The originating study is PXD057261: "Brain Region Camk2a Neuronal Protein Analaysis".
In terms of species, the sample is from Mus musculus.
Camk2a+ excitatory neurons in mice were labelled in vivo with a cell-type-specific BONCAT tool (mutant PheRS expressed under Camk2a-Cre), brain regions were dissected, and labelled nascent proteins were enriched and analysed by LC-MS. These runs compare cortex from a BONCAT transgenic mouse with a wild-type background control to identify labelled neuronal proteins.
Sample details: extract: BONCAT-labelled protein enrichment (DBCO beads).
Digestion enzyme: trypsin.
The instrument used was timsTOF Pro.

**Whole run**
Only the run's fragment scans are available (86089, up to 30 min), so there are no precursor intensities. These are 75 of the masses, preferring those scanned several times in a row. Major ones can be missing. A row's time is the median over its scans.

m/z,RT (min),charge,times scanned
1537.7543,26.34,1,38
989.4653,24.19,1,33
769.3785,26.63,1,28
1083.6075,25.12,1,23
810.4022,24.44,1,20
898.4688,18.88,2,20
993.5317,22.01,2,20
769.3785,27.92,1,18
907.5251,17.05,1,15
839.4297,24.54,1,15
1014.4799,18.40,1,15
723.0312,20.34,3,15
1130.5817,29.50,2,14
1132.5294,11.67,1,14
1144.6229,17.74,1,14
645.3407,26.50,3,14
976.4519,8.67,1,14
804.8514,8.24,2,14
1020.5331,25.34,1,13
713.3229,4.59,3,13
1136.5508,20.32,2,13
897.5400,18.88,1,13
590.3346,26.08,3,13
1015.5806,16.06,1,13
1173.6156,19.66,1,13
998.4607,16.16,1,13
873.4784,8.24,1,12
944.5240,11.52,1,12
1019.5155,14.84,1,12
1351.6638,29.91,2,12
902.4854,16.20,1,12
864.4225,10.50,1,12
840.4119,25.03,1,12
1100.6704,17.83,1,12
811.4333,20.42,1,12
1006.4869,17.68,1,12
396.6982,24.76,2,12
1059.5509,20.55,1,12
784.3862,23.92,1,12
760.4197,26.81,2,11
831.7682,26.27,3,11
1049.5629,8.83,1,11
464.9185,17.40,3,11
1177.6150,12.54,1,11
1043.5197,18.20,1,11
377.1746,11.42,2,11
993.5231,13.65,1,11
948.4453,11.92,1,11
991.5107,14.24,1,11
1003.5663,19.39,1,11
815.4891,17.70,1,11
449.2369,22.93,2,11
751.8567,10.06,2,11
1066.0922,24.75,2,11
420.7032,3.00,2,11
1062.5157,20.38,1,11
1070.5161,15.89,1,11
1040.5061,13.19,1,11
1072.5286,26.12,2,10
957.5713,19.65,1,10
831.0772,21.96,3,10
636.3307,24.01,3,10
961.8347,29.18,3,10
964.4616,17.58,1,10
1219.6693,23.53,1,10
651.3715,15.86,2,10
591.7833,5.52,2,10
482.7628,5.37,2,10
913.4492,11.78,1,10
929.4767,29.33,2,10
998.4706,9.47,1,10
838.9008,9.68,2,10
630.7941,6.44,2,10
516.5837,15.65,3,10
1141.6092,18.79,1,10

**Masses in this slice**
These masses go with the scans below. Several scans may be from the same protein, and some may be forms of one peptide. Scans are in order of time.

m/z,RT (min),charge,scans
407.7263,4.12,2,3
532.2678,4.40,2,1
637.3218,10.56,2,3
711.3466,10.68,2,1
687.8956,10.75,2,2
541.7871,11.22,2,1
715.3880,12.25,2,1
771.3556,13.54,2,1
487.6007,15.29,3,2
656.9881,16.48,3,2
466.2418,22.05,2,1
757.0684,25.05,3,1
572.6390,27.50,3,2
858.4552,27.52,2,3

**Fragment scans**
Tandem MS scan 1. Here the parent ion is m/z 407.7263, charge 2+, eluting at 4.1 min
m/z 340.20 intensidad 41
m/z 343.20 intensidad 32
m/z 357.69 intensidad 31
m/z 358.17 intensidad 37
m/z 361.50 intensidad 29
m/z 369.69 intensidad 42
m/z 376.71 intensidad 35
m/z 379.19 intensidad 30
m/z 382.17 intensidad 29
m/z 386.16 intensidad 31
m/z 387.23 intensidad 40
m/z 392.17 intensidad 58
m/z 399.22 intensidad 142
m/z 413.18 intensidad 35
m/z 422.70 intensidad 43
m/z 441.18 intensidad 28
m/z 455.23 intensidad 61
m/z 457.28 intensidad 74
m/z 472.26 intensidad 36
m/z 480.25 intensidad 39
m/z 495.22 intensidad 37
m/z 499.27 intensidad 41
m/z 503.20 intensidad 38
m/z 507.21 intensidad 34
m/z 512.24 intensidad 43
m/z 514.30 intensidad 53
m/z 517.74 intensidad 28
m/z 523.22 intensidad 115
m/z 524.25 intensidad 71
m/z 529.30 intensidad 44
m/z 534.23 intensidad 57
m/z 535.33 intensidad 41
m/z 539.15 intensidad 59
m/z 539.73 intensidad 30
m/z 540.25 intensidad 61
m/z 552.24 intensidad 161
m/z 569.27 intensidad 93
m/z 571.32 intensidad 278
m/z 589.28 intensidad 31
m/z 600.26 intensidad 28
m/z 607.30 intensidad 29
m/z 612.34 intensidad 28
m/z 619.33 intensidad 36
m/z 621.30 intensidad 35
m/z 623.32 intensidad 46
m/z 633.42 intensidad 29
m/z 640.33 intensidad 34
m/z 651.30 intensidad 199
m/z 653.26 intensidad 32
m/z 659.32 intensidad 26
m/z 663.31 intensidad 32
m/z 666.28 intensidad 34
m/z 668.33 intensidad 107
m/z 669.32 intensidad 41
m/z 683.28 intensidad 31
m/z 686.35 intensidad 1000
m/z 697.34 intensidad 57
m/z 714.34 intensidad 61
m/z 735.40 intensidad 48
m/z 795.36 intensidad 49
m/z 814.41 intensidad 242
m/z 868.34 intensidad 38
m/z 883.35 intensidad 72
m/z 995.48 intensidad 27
Suggested sequence: KDGGPNVK [0.99]
From: SWI/SNF complex subunit SMARCC2 (Smarcc2, Q6PDG5)
Annotation:
686.35,y7
571.32,y6
651.30,b7-NH3
552.24,b6-NH3
399.22,precursor-NH3²⁺
668.33,b7
569.27,b6
457.28,y4
455.23,b5
514.30,y5
669.32,y7-NH3
343.20,y3-NH3

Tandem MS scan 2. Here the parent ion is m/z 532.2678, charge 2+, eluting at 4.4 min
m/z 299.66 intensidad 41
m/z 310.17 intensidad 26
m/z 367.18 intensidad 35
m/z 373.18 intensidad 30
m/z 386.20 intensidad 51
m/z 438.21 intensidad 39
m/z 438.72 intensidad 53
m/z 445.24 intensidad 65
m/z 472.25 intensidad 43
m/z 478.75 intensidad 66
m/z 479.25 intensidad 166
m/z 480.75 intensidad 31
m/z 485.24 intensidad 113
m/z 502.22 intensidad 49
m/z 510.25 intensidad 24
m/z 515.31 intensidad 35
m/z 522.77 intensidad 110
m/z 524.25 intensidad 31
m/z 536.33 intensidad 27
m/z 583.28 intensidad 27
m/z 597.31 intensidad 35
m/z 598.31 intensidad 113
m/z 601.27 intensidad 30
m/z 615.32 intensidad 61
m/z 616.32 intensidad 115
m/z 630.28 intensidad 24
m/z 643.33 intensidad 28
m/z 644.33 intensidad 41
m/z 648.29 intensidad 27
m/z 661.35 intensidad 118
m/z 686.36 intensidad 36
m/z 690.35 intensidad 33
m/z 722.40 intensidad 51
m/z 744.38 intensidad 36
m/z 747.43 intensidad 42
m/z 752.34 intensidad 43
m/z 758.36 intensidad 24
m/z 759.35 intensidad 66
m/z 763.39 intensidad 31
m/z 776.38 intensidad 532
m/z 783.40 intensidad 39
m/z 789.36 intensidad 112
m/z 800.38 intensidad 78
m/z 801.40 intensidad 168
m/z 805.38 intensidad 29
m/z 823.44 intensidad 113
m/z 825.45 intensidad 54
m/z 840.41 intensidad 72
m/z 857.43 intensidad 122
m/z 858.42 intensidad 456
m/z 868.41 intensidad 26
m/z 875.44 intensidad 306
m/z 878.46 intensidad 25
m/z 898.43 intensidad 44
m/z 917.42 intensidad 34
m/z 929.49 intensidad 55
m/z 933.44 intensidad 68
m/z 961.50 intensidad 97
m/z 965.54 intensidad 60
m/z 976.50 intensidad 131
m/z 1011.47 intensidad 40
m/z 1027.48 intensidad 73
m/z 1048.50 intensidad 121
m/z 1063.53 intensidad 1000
Suggested sequence: STVDEKEQK [0.99]
From: Dual specificity mitogen-activated protein kinase kinase 4 (Map2k4, P47809)
Annotation:
1063.53,precursor
776.38,y6
858.42,y7-NH3
875.44,y7
976.50,y8
857.43,y7-H2O
661.35,y5
789.36,b7
759.35,y6-NH3
386.20,y3-H2O
502.22,DEKE internal
644.33,y5-NH3
917.42,b8
758.36,y6-H2O

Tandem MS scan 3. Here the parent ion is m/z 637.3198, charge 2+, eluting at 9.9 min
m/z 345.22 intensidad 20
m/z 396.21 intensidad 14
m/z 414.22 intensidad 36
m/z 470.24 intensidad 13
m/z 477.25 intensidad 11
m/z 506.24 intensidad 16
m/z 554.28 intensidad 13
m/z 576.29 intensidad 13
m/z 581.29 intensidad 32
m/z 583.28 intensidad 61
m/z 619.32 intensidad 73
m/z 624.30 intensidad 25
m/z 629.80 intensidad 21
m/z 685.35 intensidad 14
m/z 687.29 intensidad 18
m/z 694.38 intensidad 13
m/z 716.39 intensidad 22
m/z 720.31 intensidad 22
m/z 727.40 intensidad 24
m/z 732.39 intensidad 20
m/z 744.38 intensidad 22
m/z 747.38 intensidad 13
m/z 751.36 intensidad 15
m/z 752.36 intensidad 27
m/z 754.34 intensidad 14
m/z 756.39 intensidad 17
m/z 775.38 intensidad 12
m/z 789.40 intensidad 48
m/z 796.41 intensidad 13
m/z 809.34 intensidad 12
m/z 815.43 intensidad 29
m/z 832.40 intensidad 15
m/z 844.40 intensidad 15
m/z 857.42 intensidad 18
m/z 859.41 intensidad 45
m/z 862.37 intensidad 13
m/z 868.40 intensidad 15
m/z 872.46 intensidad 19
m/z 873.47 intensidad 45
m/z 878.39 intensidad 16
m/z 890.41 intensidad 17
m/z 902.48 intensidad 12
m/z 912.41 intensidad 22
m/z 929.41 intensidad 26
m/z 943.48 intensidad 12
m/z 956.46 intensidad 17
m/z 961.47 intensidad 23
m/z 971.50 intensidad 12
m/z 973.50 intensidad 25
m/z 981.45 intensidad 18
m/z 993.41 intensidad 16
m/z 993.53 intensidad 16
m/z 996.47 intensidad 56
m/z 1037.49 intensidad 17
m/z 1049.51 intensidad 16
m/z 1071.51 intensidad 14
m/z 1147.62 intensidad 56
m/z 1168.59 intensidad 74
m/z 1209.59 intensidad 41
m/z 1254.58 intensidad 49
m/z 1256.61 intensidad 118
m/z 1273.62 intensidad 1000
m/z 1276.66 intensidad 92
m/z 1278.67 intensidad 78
Suggested sequence: RHLDYEDLGR [0.85]
From: Cholesterol 24-hydroxylase (Cyp46a1, Q9WVK8)
Annotation:
1273.62,precursor
752.36,y6
929.41,b7
345.22,y3
685.35,b5

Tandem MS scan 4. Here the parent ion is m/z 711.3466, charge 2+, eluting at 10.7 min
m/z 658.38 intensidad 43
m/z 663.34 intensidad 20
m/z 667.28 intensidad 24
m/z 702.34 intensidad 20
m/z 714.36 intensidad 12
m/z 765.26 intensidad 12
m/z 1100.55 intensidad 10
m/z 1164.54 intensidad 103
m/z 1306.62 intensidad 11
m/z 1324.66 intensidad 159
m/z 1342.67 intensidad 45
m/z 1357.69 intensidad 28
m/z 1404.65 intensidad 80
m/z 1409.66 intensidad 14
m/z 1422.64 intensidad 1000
Suggested sequence: EKPADM(ox)QNFGLR [0.60]
From: SWI/SNF complex subunit SMARCC2 (Smarcc2, Q6PDG5), if the peptide is right
Annotation:
1164.54,y10
702.34,precursor-H2O²⁺
1100.55,y10-CH4SO

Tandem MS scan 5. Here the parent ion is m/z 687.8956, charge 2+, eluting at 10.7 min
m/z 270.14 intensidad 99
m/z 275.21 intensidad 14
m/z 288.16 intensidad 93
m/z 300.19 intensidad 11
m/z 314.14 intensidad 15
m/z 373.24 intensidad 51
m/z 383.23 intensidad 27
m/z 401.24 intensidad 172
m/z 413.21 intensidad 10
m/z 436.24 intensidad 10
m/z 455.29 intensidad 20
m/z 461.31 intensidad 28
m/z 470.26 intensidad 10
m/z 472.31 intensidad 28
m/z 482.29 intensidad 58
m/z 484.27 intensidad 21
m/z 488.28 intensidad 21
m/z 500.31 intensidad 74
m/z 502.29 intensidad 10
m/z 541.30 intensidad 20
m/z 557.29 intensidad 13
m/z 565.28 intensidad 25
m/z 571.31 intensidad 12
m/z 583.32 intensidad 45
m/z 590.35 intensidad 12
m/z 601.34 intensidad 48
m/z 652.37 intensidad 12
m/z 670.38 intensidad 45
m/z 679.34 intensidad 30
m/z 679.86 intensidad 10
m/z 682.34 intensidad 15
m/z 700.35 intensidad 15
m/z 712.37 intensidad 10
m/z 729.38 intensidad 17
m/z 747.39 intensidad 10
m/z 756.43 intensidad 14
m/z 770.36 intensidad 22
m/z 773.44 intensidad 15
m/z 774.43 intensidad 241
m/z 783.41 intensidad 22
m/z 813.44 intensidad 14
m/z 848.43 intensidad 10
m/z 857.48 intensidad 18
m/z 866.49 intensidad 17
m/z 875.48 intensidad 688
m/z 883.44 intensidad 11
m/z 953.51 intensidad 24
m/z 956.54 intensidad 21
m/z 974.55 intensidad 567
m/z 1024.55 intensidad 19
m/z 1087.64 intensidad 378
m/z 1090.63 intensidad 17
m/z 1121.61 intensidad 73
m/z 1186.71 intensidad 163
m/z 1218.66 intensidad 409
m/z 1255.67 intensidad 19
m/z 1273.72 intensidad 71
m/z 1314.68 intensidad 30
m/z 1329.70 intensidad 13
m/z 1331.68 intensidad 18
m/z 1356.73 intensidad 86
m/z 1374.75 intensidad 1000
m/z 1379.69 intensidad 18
Suggested sequence: TSVIVTSPESVKK [0.99]
From: Cholesterol 24-hydroxylase (Cyp46a1, Q9WVK8)
Annotation:
875.48,y8
974.55,y9
1087.64,y10
774.43,y7
401.24,b4
1186.71,y11
270.14,b3-H2O
288.16,b3
500.31,b5
1273.72,y12
482.29,b5-H2O
373.24,a4
670.38,b7-H2O
461.31,y4
383.23,b4-H2O
956.54,y9-H2O
541.30,PESVK internal
857.48,y8-H2O
756.43,y7-H2O
275.21,y2
590.35,y5
300.19,SVI internal
413.21,PESV internal
Likely also present: GTPPAGLATEAHVR, charge 2, m/z 688.87; its peaks: y6 712.37, y7 783.41, y10 1024.55, y11 1121.61, y12 1218.66

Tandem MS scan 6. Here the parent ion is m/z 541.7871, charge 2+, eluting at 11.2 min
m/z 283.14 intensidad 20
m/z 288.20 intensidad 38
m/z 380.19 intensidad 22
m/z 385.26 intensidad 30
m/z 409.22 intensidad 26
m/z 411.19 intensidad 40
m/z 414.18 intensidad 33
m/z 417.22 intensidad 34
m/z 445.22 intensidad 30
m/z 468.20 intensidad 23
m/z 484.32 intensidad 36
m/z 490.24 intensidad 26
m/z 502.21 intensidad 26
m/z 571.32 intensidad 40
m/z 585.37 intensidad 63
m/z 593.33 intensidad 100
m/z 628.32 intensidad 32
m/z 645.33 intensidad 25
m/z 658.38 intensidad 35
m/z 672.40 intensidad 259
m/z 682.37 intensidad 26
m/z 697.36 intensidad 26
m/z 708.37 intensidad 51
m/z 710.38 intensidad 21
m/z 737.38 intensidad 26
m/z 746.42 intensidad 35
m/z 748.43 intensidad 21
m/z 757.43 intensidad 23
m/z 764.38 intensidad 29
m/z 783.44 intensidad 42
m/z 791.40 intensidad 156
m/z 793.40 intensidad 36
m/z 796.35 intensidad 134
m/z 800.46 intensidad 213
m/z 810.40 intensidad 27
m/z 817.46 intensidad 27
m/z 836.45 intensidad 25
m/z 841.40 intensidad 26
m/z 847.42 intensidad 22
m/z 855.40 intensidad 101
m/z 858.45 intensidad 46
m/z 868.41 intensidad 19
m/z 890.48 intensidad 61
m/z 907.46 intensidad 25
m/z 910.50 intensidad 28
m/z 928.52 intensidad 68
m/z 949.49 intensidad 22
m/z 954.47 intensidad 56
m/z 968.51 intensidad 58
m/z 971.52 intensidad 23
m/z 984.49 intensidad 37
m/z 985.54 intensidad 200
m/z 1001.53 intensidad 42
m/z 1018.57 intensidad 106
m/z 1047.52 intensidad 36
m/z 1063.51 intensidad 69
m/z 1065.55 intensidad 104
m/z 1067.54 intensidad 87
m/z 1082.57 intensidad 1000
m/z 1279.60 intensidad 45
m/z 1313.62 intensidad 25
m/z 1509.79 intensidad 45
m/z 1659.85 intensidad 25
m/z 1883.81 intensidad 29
Suggested sequence: KVM(ox)DLAFSR [0.90]
From: Cholesterol 24-hydroxylase (Cyp46a1, Q9WVK8)
Annotation:
1082.57,precursor
791.40,y7-CH4SO
855.40,y7
593.33,y5
954.47,y8
708.37,y6
409.22,y3
490.24,b4

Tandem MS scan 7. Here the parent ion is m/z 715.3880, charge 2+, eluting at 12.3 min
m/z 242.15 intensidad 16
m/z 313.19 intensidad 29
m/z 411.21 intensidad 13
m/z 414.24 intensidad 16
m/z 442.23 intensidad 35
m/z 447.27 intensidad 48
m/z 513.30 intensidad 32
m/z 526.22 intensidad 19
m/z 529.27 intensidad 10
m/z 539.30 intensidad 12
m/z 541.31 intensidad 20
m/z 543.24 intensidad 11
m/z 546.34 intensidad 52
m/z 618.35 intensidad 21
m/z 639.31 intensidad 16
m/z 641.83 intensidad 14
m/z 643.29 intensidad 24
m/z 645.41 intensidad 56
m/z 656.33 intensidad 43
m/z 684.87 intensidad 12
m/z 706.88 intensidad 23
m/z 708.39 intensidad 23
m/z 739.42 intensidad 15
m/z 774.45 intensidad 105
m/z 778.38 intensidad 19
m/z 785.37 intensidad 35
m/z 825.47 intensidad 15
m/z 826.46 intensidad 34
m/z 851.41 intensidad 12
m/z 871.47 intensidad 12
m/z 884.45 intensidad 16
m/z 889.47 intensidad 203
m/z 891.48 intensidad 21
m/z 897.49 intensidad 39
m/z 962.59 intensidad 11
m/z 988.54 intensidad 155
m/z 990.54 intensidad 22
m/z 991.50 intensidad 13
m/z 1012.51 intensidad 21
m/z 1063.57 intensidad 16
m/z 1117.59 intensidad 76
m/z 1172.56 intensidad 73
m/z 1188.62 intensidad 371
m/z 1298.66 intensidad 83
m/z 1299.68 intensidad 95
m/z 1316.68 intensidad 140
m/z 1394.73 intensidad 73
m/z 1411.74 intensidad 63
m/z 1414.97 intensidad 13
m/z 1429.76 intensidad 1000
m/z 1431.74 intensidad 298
Suggested sequence: LQAEVDEVVGSKR [0.99]
From: Cholesterol 24-hydroxylase (Cyp46a1, Q9WVK8)
Annotation:
1429.76,precursor
1188.62,y11
889.47,y8
988.54,y9
1316.68,y12
774.45,y7
1298.66,y12-H2O
1117.59,y10
645.41,y6
546.34,y5
447.27,y4
656.33,b6
442.23,b4
785.37,b7
513.30,a5
313.19,b3
706.88,precursor-NH3²⁺
541.31,b5
414.24,a4
242.15,b2
871.47,y8-H2O

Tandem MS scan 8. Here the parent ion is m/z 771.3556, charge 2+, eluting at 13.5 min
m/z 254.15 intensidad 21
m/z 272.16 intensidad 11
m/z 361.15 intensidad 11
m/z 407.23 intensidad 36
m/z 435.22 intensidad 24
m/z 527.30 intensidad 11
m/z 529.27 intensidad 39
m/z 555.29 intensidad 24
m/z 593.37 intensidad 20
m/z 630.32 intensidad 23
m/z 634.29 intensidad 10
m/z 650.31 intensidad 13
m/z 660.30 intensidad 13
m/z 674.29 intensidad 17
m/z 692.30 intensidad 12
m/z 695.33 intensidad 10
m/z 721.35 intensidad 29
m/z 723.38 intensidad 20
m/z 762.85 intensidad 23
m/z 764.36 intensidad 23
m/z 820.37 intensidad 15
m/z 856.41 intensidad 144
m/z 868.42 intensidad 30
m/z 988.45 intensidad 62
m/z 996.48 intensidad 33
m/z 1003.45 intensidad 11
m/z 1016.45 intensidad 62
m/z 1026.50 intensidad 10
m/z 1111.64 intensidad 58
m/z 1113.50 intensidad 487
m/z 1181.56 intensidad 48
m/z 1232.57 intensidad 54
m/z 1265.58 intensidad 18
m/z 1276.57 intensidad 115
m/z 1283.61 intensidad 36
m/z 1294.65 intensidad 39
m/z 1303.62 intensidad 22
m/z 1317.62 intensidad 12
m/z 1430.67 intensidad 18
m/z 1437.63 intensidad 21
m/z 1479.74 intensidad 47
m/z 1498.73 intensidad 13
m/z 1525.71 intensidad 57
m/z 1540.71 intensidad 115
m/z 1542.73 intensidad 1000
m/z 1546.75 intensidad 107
Suggested sequence: SC(cam)IGQQFAQM(ox)EVK [0.90]
From: Cholesterol 24-hydroxylase (Cyp46a1, Q9WVK8)
Annotation:
1181.56,y10
1294.65,y11
996.48,y8
868.42,y7
721.35,y6
762.85,precursor-NH3²⁺
674.29,b6
650.31,y5
361.15,b3

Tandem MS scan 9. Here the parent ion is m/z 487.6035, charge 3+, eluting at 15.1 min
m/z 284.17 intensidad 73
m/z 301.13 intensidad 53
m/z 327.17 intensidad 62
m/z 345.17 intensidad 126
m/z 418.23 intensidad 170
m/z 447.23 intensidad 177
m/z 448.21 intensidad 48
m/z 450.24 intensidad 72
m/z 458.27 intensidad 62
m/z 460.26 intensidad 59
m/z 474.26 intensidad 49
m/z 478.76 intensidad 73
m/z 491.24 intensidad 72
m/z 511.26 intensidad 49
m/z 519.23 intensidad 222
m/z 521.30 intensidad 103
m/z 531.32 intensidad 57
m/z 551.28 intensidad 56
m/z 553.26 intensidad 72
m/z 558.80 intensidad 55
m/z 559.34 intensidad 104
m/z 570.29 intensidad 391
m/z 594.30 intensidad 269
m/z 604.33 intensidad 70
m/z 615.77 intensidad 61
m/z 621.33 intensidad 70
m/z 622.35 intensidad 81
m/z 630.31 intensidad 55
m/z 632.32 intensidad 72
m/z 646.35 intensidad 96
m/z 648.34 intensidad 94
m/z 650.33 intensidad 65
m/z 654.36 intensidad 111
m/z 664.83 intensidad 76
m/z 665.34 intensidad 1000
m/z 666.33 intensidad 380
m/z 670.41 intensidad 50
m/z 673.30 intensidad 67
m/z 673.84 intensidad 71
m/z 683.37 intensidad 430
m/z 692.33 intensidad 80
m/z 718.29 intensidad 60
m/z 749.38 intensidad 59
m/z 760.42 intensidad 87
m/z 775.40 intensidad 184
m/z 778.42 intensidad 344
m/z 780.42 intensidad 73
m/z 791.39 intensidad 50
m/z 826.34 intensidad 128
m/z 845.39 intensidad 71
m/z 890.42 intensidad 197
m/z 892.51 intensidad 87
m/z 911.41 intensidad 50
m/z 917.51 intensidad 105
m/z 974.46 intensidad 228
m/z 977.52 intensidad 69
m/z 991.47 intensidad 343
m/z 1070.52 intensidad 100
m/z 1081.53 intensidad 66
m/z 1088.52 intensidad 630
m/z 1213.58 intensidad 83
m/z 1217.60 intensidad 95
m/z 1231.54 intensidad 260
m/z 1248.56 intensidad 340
Suggested sequence: SKEPQLIAFYHK [0.99]
From: Sodium/hydrogen exchanger 1 (Slc9a1, Q61165)
Annotation:
665.34,y5
683.37,b6
570.29,b5
778.42,y6
594.30,y4
519.23,AFYH internal
447.23,y3
345.17,b3
284.17,y2
553.26,b5-NH3
327.17,b3-H2O

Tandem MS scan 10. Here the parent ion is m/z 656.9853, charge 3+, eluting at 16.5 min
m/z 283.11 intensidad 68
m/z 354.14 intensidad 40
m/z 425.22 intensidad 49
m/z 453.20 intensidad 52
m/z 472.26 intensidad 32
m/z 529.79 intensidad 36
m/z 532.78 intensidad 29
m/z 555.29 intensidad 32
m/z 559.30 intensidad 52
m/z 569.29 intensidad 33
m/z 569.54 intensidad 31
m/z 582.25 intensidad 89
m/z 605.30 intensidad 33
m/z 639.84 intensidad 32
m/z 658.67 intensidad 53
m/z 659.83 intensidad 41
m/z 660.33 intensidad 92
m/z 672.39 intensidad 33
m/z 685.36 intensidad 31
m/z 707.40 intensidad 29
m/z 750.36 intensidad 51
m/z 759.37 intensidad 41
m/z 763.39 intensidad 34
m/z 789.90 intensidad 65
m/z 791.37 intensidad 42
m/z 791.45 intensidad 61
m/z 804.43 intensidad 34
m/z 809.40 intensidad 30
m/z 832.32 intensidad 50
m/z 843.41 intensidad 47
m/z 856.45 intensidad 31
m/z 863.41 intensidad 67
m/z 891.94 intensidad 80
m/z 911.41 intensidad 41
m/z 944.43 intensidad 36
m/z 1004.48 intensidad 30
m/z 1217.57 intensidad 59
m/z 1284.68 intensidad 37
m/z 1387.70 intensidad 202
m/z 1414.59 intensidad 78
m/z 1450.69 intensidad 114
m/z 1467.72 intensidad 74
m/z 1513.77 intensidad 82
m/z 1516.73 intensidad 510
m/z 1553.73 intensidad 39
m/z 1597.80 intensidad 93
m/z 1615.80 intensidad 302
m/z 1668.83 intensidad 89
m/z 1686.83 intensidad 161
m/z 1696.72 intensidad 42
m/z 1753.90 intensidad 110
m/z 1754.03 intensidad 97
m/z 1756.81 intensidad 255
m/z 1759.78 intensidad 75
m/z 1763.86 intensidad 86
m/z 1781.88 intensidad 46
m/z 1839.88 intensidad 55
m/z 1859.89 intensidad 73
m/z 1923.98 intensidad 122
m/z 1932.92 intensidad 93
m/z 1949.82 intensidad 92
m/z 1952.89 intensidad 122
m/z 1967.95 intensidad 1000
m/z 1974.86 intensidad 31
Suggested sequence: (pyro)-EGGGAVEEEAKEEISEVPK [0.25]
From: SWI/SNF complex subunit SMARCC2 (Smarcc2, Q6PDG5), if the peptide is right
Annotation:
1516.73,y13
1615.80,y14
1387.70,y12
1686.83,y15
1597.80,y14-H2O
582.25,b7
1668.83,y15-H2O
891.94,y17-H2O²⁺
283.11,b4
863.41,b17²⁺
1839.88,y18-H2O
453.20,b6
750.36,y13-NH3²⁺
354.14,b5
529.79,y9²⁺
672.39,y6
685.36,y12-H2O²⁺

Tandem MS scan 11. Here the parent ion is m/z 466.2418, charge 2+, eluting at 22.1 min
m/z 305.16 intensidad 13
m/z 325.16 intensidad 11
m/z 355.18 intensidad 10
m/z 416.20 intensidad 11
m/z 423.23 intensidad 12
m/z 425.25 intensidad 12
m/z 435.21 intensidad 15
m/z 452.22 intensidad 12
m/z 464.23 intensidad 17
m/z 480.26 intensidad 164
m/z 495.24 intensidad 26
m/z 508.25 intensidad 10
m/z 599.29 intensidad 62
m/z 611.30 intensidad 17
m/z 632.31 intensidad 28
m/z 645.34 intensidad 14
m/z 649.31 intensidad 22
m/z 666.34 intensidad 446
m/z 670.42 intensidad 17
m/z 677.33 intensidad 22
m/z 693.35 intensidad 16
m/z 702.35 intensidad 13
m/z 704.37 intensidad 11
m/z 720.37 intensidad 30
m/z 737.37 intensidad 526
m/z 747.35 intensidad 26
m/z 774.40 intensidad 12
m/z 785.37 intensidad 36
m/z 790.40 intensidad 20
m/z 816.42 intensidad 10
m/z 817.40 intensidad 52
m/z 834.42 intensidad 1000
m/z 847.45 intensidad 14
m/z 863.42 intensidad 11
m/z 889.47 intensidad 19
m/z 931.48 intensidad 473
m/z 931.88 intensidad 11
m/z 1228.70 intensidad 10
Suggested sequence: PPAWGTFR [0.99]
From: Cholesterol 24-hydroxylase (Cyp46a1, Q9WVK8)
Annotation:
834.42,y7
737.37,y6
931.48,precursor
666.34,y5
480.26,y4
817.40,y7-NH3
649.31,y5-NH3
305.16,y2-NH3
423.23,y3
452.22,b4
325.16,y5-NH3²⁺
816.42,y7-H2O

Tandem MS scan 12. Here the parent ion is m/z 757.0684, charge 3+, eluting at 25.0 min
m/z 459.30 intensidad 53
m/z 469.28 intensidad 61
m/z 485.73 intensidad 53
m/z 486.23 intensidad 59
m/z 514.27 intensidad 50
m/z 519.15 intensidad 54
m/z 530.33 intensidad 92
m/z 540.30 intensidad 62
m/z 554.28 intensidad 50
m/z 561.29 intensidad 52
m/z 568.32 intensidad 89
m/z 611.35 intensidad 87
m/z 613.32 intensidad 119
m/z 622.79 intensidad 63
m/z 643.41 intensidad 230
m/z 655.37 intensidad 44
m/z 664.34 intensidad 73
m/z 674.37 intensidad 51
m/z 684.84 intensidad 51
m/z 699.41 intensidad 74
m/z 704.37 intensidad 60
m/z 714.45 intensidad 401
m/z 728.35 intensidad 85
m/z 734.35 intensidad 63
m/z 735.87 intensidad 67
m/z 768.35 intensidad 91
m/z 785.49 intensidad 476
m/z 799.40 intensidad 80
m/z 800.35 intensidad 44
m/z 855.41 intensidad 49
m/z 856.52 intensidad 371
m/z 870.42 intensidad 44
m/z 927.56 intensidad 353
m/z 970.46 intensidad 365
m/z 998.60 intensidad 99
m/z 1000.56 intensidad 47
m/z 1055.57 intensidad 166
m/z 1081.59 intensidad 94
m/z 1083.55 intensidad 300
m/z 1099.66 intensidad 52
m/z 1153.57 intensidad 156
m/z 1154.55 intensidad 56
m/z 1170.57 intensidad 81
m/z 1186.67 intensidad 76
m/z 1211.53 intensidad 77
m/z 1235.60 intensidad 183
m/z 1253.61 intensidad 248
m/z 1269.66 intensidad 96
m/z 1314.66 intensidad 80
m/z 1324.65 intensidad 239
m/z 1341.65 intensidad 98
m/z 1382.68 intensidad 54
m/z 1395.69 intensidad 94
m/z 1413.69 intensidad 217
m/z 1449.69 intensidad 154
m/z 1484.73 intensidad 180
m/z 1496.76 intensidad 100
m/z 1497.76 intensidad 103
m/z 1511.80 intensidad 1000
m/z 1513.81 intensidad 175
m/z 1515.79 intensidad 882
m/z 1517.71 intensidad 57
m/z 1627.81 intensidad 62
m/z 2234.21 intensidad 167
Suggested sequence: VERDIGEGNLSTAAAAALAAAAVK [0.90]
From: SWI/SNF complex subunit SMARCC2 (Smarcc2, Q6PDG5)
Annotation:
785.49,y9
714.45,y8
856.52,y10
970.46,b9
927.56,y11
1083.55,b10
1253.61,b12-H2O
1324.65,b13-H2O
643.41,y7
1413.69,b14
1484.73,b15
998.60,y12
1395.69,b14-H2O
530.33,y6
1170.57,b11
799.40,b7
1186.67,y14
734.35,b15-NH3²⁺
486.23,b9²⁺ M+1
459.30,y5
485.73,b9²⁺
1099.66,y13

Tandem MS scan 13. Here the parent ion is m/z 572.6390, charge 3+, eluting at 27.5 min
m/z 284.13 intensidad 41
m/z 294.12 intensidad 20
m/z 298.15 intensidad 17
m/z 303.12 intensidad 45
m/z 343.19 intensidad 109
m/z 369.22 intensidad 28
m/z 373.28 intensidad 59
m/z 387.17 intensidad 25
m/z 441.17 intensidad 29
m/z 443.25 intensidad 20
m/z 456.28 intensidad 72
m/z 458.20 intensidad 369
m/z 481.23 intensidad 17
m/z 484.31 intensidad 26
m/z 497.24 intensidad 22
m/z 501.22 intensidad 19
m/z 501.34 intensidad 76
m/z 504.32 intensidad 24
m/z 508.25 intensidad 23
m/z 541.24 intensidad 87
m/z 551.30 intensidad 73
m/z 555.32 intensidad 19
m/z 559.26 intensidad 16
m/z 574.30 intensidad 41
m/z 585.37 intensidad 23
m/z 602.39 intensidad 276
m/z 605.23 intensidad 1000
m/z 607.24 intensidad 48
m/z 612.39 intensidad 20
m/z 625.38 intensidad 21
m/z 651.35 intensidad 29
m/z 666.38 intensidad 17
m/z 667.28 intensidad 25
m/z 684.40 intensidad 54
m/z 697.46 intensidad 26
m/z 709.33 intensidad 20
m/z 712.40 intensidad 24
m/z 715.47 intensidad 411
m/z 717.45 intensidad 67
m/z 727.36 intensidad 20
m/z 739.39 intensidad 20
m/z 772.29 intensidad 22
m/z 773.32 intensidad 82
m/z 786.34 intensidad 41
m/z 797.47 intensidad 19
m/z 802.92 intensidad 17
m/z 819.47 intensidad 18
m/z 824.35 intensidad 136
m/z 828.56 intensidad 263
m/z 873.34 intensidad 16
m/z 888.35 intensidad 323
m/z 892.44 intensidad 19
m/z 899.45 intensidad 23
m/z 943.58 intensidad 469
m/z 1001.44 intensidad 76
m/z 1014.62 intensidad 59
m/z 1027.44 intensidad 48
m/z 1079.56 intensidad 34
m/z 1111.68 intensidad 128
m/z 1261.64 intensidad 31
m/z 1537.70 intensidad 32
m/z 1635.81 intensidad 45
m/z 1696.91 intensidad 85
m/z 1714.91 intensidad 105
Suggested sequence: RGEDM(ox)PADILTQILK [0.99]
From: Cholesterol 24-hydroxylase (Cyp46a1, Q9WVK8)
Annotation:
605.23,b5
943.58,y8
715.47,y6
458.20,b4
888.35,b8
602.39,y5
828.56,y7
824.35,b8-CH4SO
1111.68,y10
541.24,b5-CH4SO
773.32,b7
501.34,y4
1001.44,b9
551.30,precursor-CH4SO³⁺
456.28,ILTQ internal
1014.62,y9
373.28,y3
303.12,b5²⁺
284.13,PAD internal
441.17,b4-NH3
697.46,y6-H2O
484.31,y4-NH3
387.17,b7²⁺
585.37,y5-NH3
709.33,b7-CH4SO
294.12,b5-H2O²⁺
443.25,DILT internal
501.22,b9²⁺

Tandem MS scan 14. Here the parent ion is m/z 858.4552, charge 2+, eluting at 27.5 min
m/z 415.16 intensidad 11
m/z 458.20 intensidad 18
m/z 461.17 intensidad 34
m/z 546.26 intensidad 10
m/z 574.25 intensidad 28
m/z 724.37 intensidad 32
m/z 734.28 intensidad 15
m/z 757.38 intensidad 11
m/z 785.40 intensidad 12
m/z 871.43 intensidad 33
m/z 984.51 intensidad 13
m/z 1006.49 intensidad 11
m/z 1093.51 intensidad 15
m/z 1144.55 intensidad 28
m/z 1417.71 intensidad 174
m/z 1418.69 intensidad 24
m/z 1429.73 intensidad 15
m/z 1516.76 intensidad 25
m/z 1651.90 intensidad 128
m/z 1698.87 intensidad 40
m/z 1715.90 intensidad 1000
Suggested sequence: RGEDM(ox)PADILTQILK [0.60]
From: Cholesterol 24-hydroxylase (Cyp46a1, Q9WVK8), if the peptide is right
Annotation:
1715.90,precursor
458.20,b4
785.40,b14²⁺

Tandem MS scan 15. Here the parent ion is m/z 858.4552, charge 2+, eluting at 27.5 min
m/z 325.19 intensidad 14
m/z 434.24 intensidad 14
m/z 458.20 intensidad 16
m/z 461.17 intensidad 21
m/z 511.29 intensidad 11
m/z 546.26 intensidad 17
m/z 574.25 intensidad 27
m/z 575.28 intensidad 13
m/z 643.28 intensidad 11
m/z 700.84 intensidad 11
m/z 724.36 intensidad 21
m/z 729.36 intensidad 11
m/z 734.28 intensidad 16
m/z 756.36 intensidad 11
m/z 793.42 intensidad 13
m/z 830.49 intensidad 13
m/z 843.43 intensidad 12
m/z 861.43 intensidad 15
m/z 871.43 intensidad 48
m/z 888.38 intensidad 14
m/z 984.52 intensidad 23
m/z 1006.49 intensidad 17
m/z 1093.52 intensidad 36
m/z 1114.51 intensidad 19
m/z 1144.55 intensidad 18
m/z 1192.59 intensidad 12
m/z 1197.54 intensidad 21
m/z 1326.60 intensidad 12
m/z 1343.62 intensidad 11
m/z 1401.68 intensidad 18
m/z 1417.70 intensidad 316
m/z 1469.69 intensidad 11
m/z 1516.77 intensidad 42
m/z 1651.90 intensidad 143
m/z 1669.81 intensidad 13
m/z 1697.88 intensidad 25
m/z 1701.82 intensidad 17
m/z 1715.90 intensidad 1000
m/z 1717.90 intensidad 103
Suggested sequence: RGEDM(ox)PADILTQILK [0.60]
From: Cholesterol 24-hydroxylase (Cyp46a1, Q9WVK8), if the peptide is right
Annotation:
1715.90,precursor
1197.54,b11-H2O
1114.51,b10
458.20,b4
1326.60,b12-NH3
1343.62,b12

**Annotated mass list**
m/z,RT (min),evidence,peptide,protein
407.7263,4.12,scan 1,KDGGPNVK,Smarcc2
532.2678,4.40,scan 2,STVDEKEQK,Map2k4
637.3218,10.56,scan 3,RHLDYEDLGR,Cyp46a1
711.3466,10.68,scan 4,EKPADM(ox)QNFGLR (uncertain),"Smarcc2, if the peptide is right"
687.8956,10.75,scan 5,TSVIVTSPESVKK,Cyp46a1
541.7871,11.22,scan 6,KVM(ox)DLAFSR,Cyp46a1
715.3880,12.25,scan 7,LQAEVDEVVGSKR,Cyp46a1
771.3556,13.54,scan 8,SC(cam)IGQQFAQM(ox)EVK,Cyp46a1
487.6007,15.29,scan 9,SKEPQLIAFYHK,Slc9a1
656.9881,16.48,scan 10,(pyro)-EGGGAVEEEAKEEISEVPK (only a guess),"Smarcc2, if the peptide is right"
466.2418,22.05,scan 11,PPAWGTFR,Cyp46a1
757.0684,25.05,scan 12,VERDIGEGNLSTAAAAALAAAAVK,Smarcc2
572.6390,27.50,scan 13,RGEDM(ox)PADILTQILK,Cyp46a1
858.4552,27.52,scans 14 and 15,RGEDM(ox)PADILTQILK (uncertain),"Cyp46a1, if the peptide is right"

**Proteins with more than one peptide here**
- Scans 1 and 12: 2 peptides of SWI/SNF complex subunit SMARCC2 (Smarcc2, Q6PDG5). These scans cover residues 6-13 and 849-872 of its 1213 residues. Scans 4 and 10 may belong here too.
- Scans 3, 5, 6, 7, 8, 11 and 13: 7 peptides of Cholesterol 24-hydroxylase (Cyp46a1, Q9WVK8). These scans cover residues 83-95, 139-147, 267-281, 328-349, 365-372 and 436-448 of its 500 residues. Scans 14 and 15 may belong here too.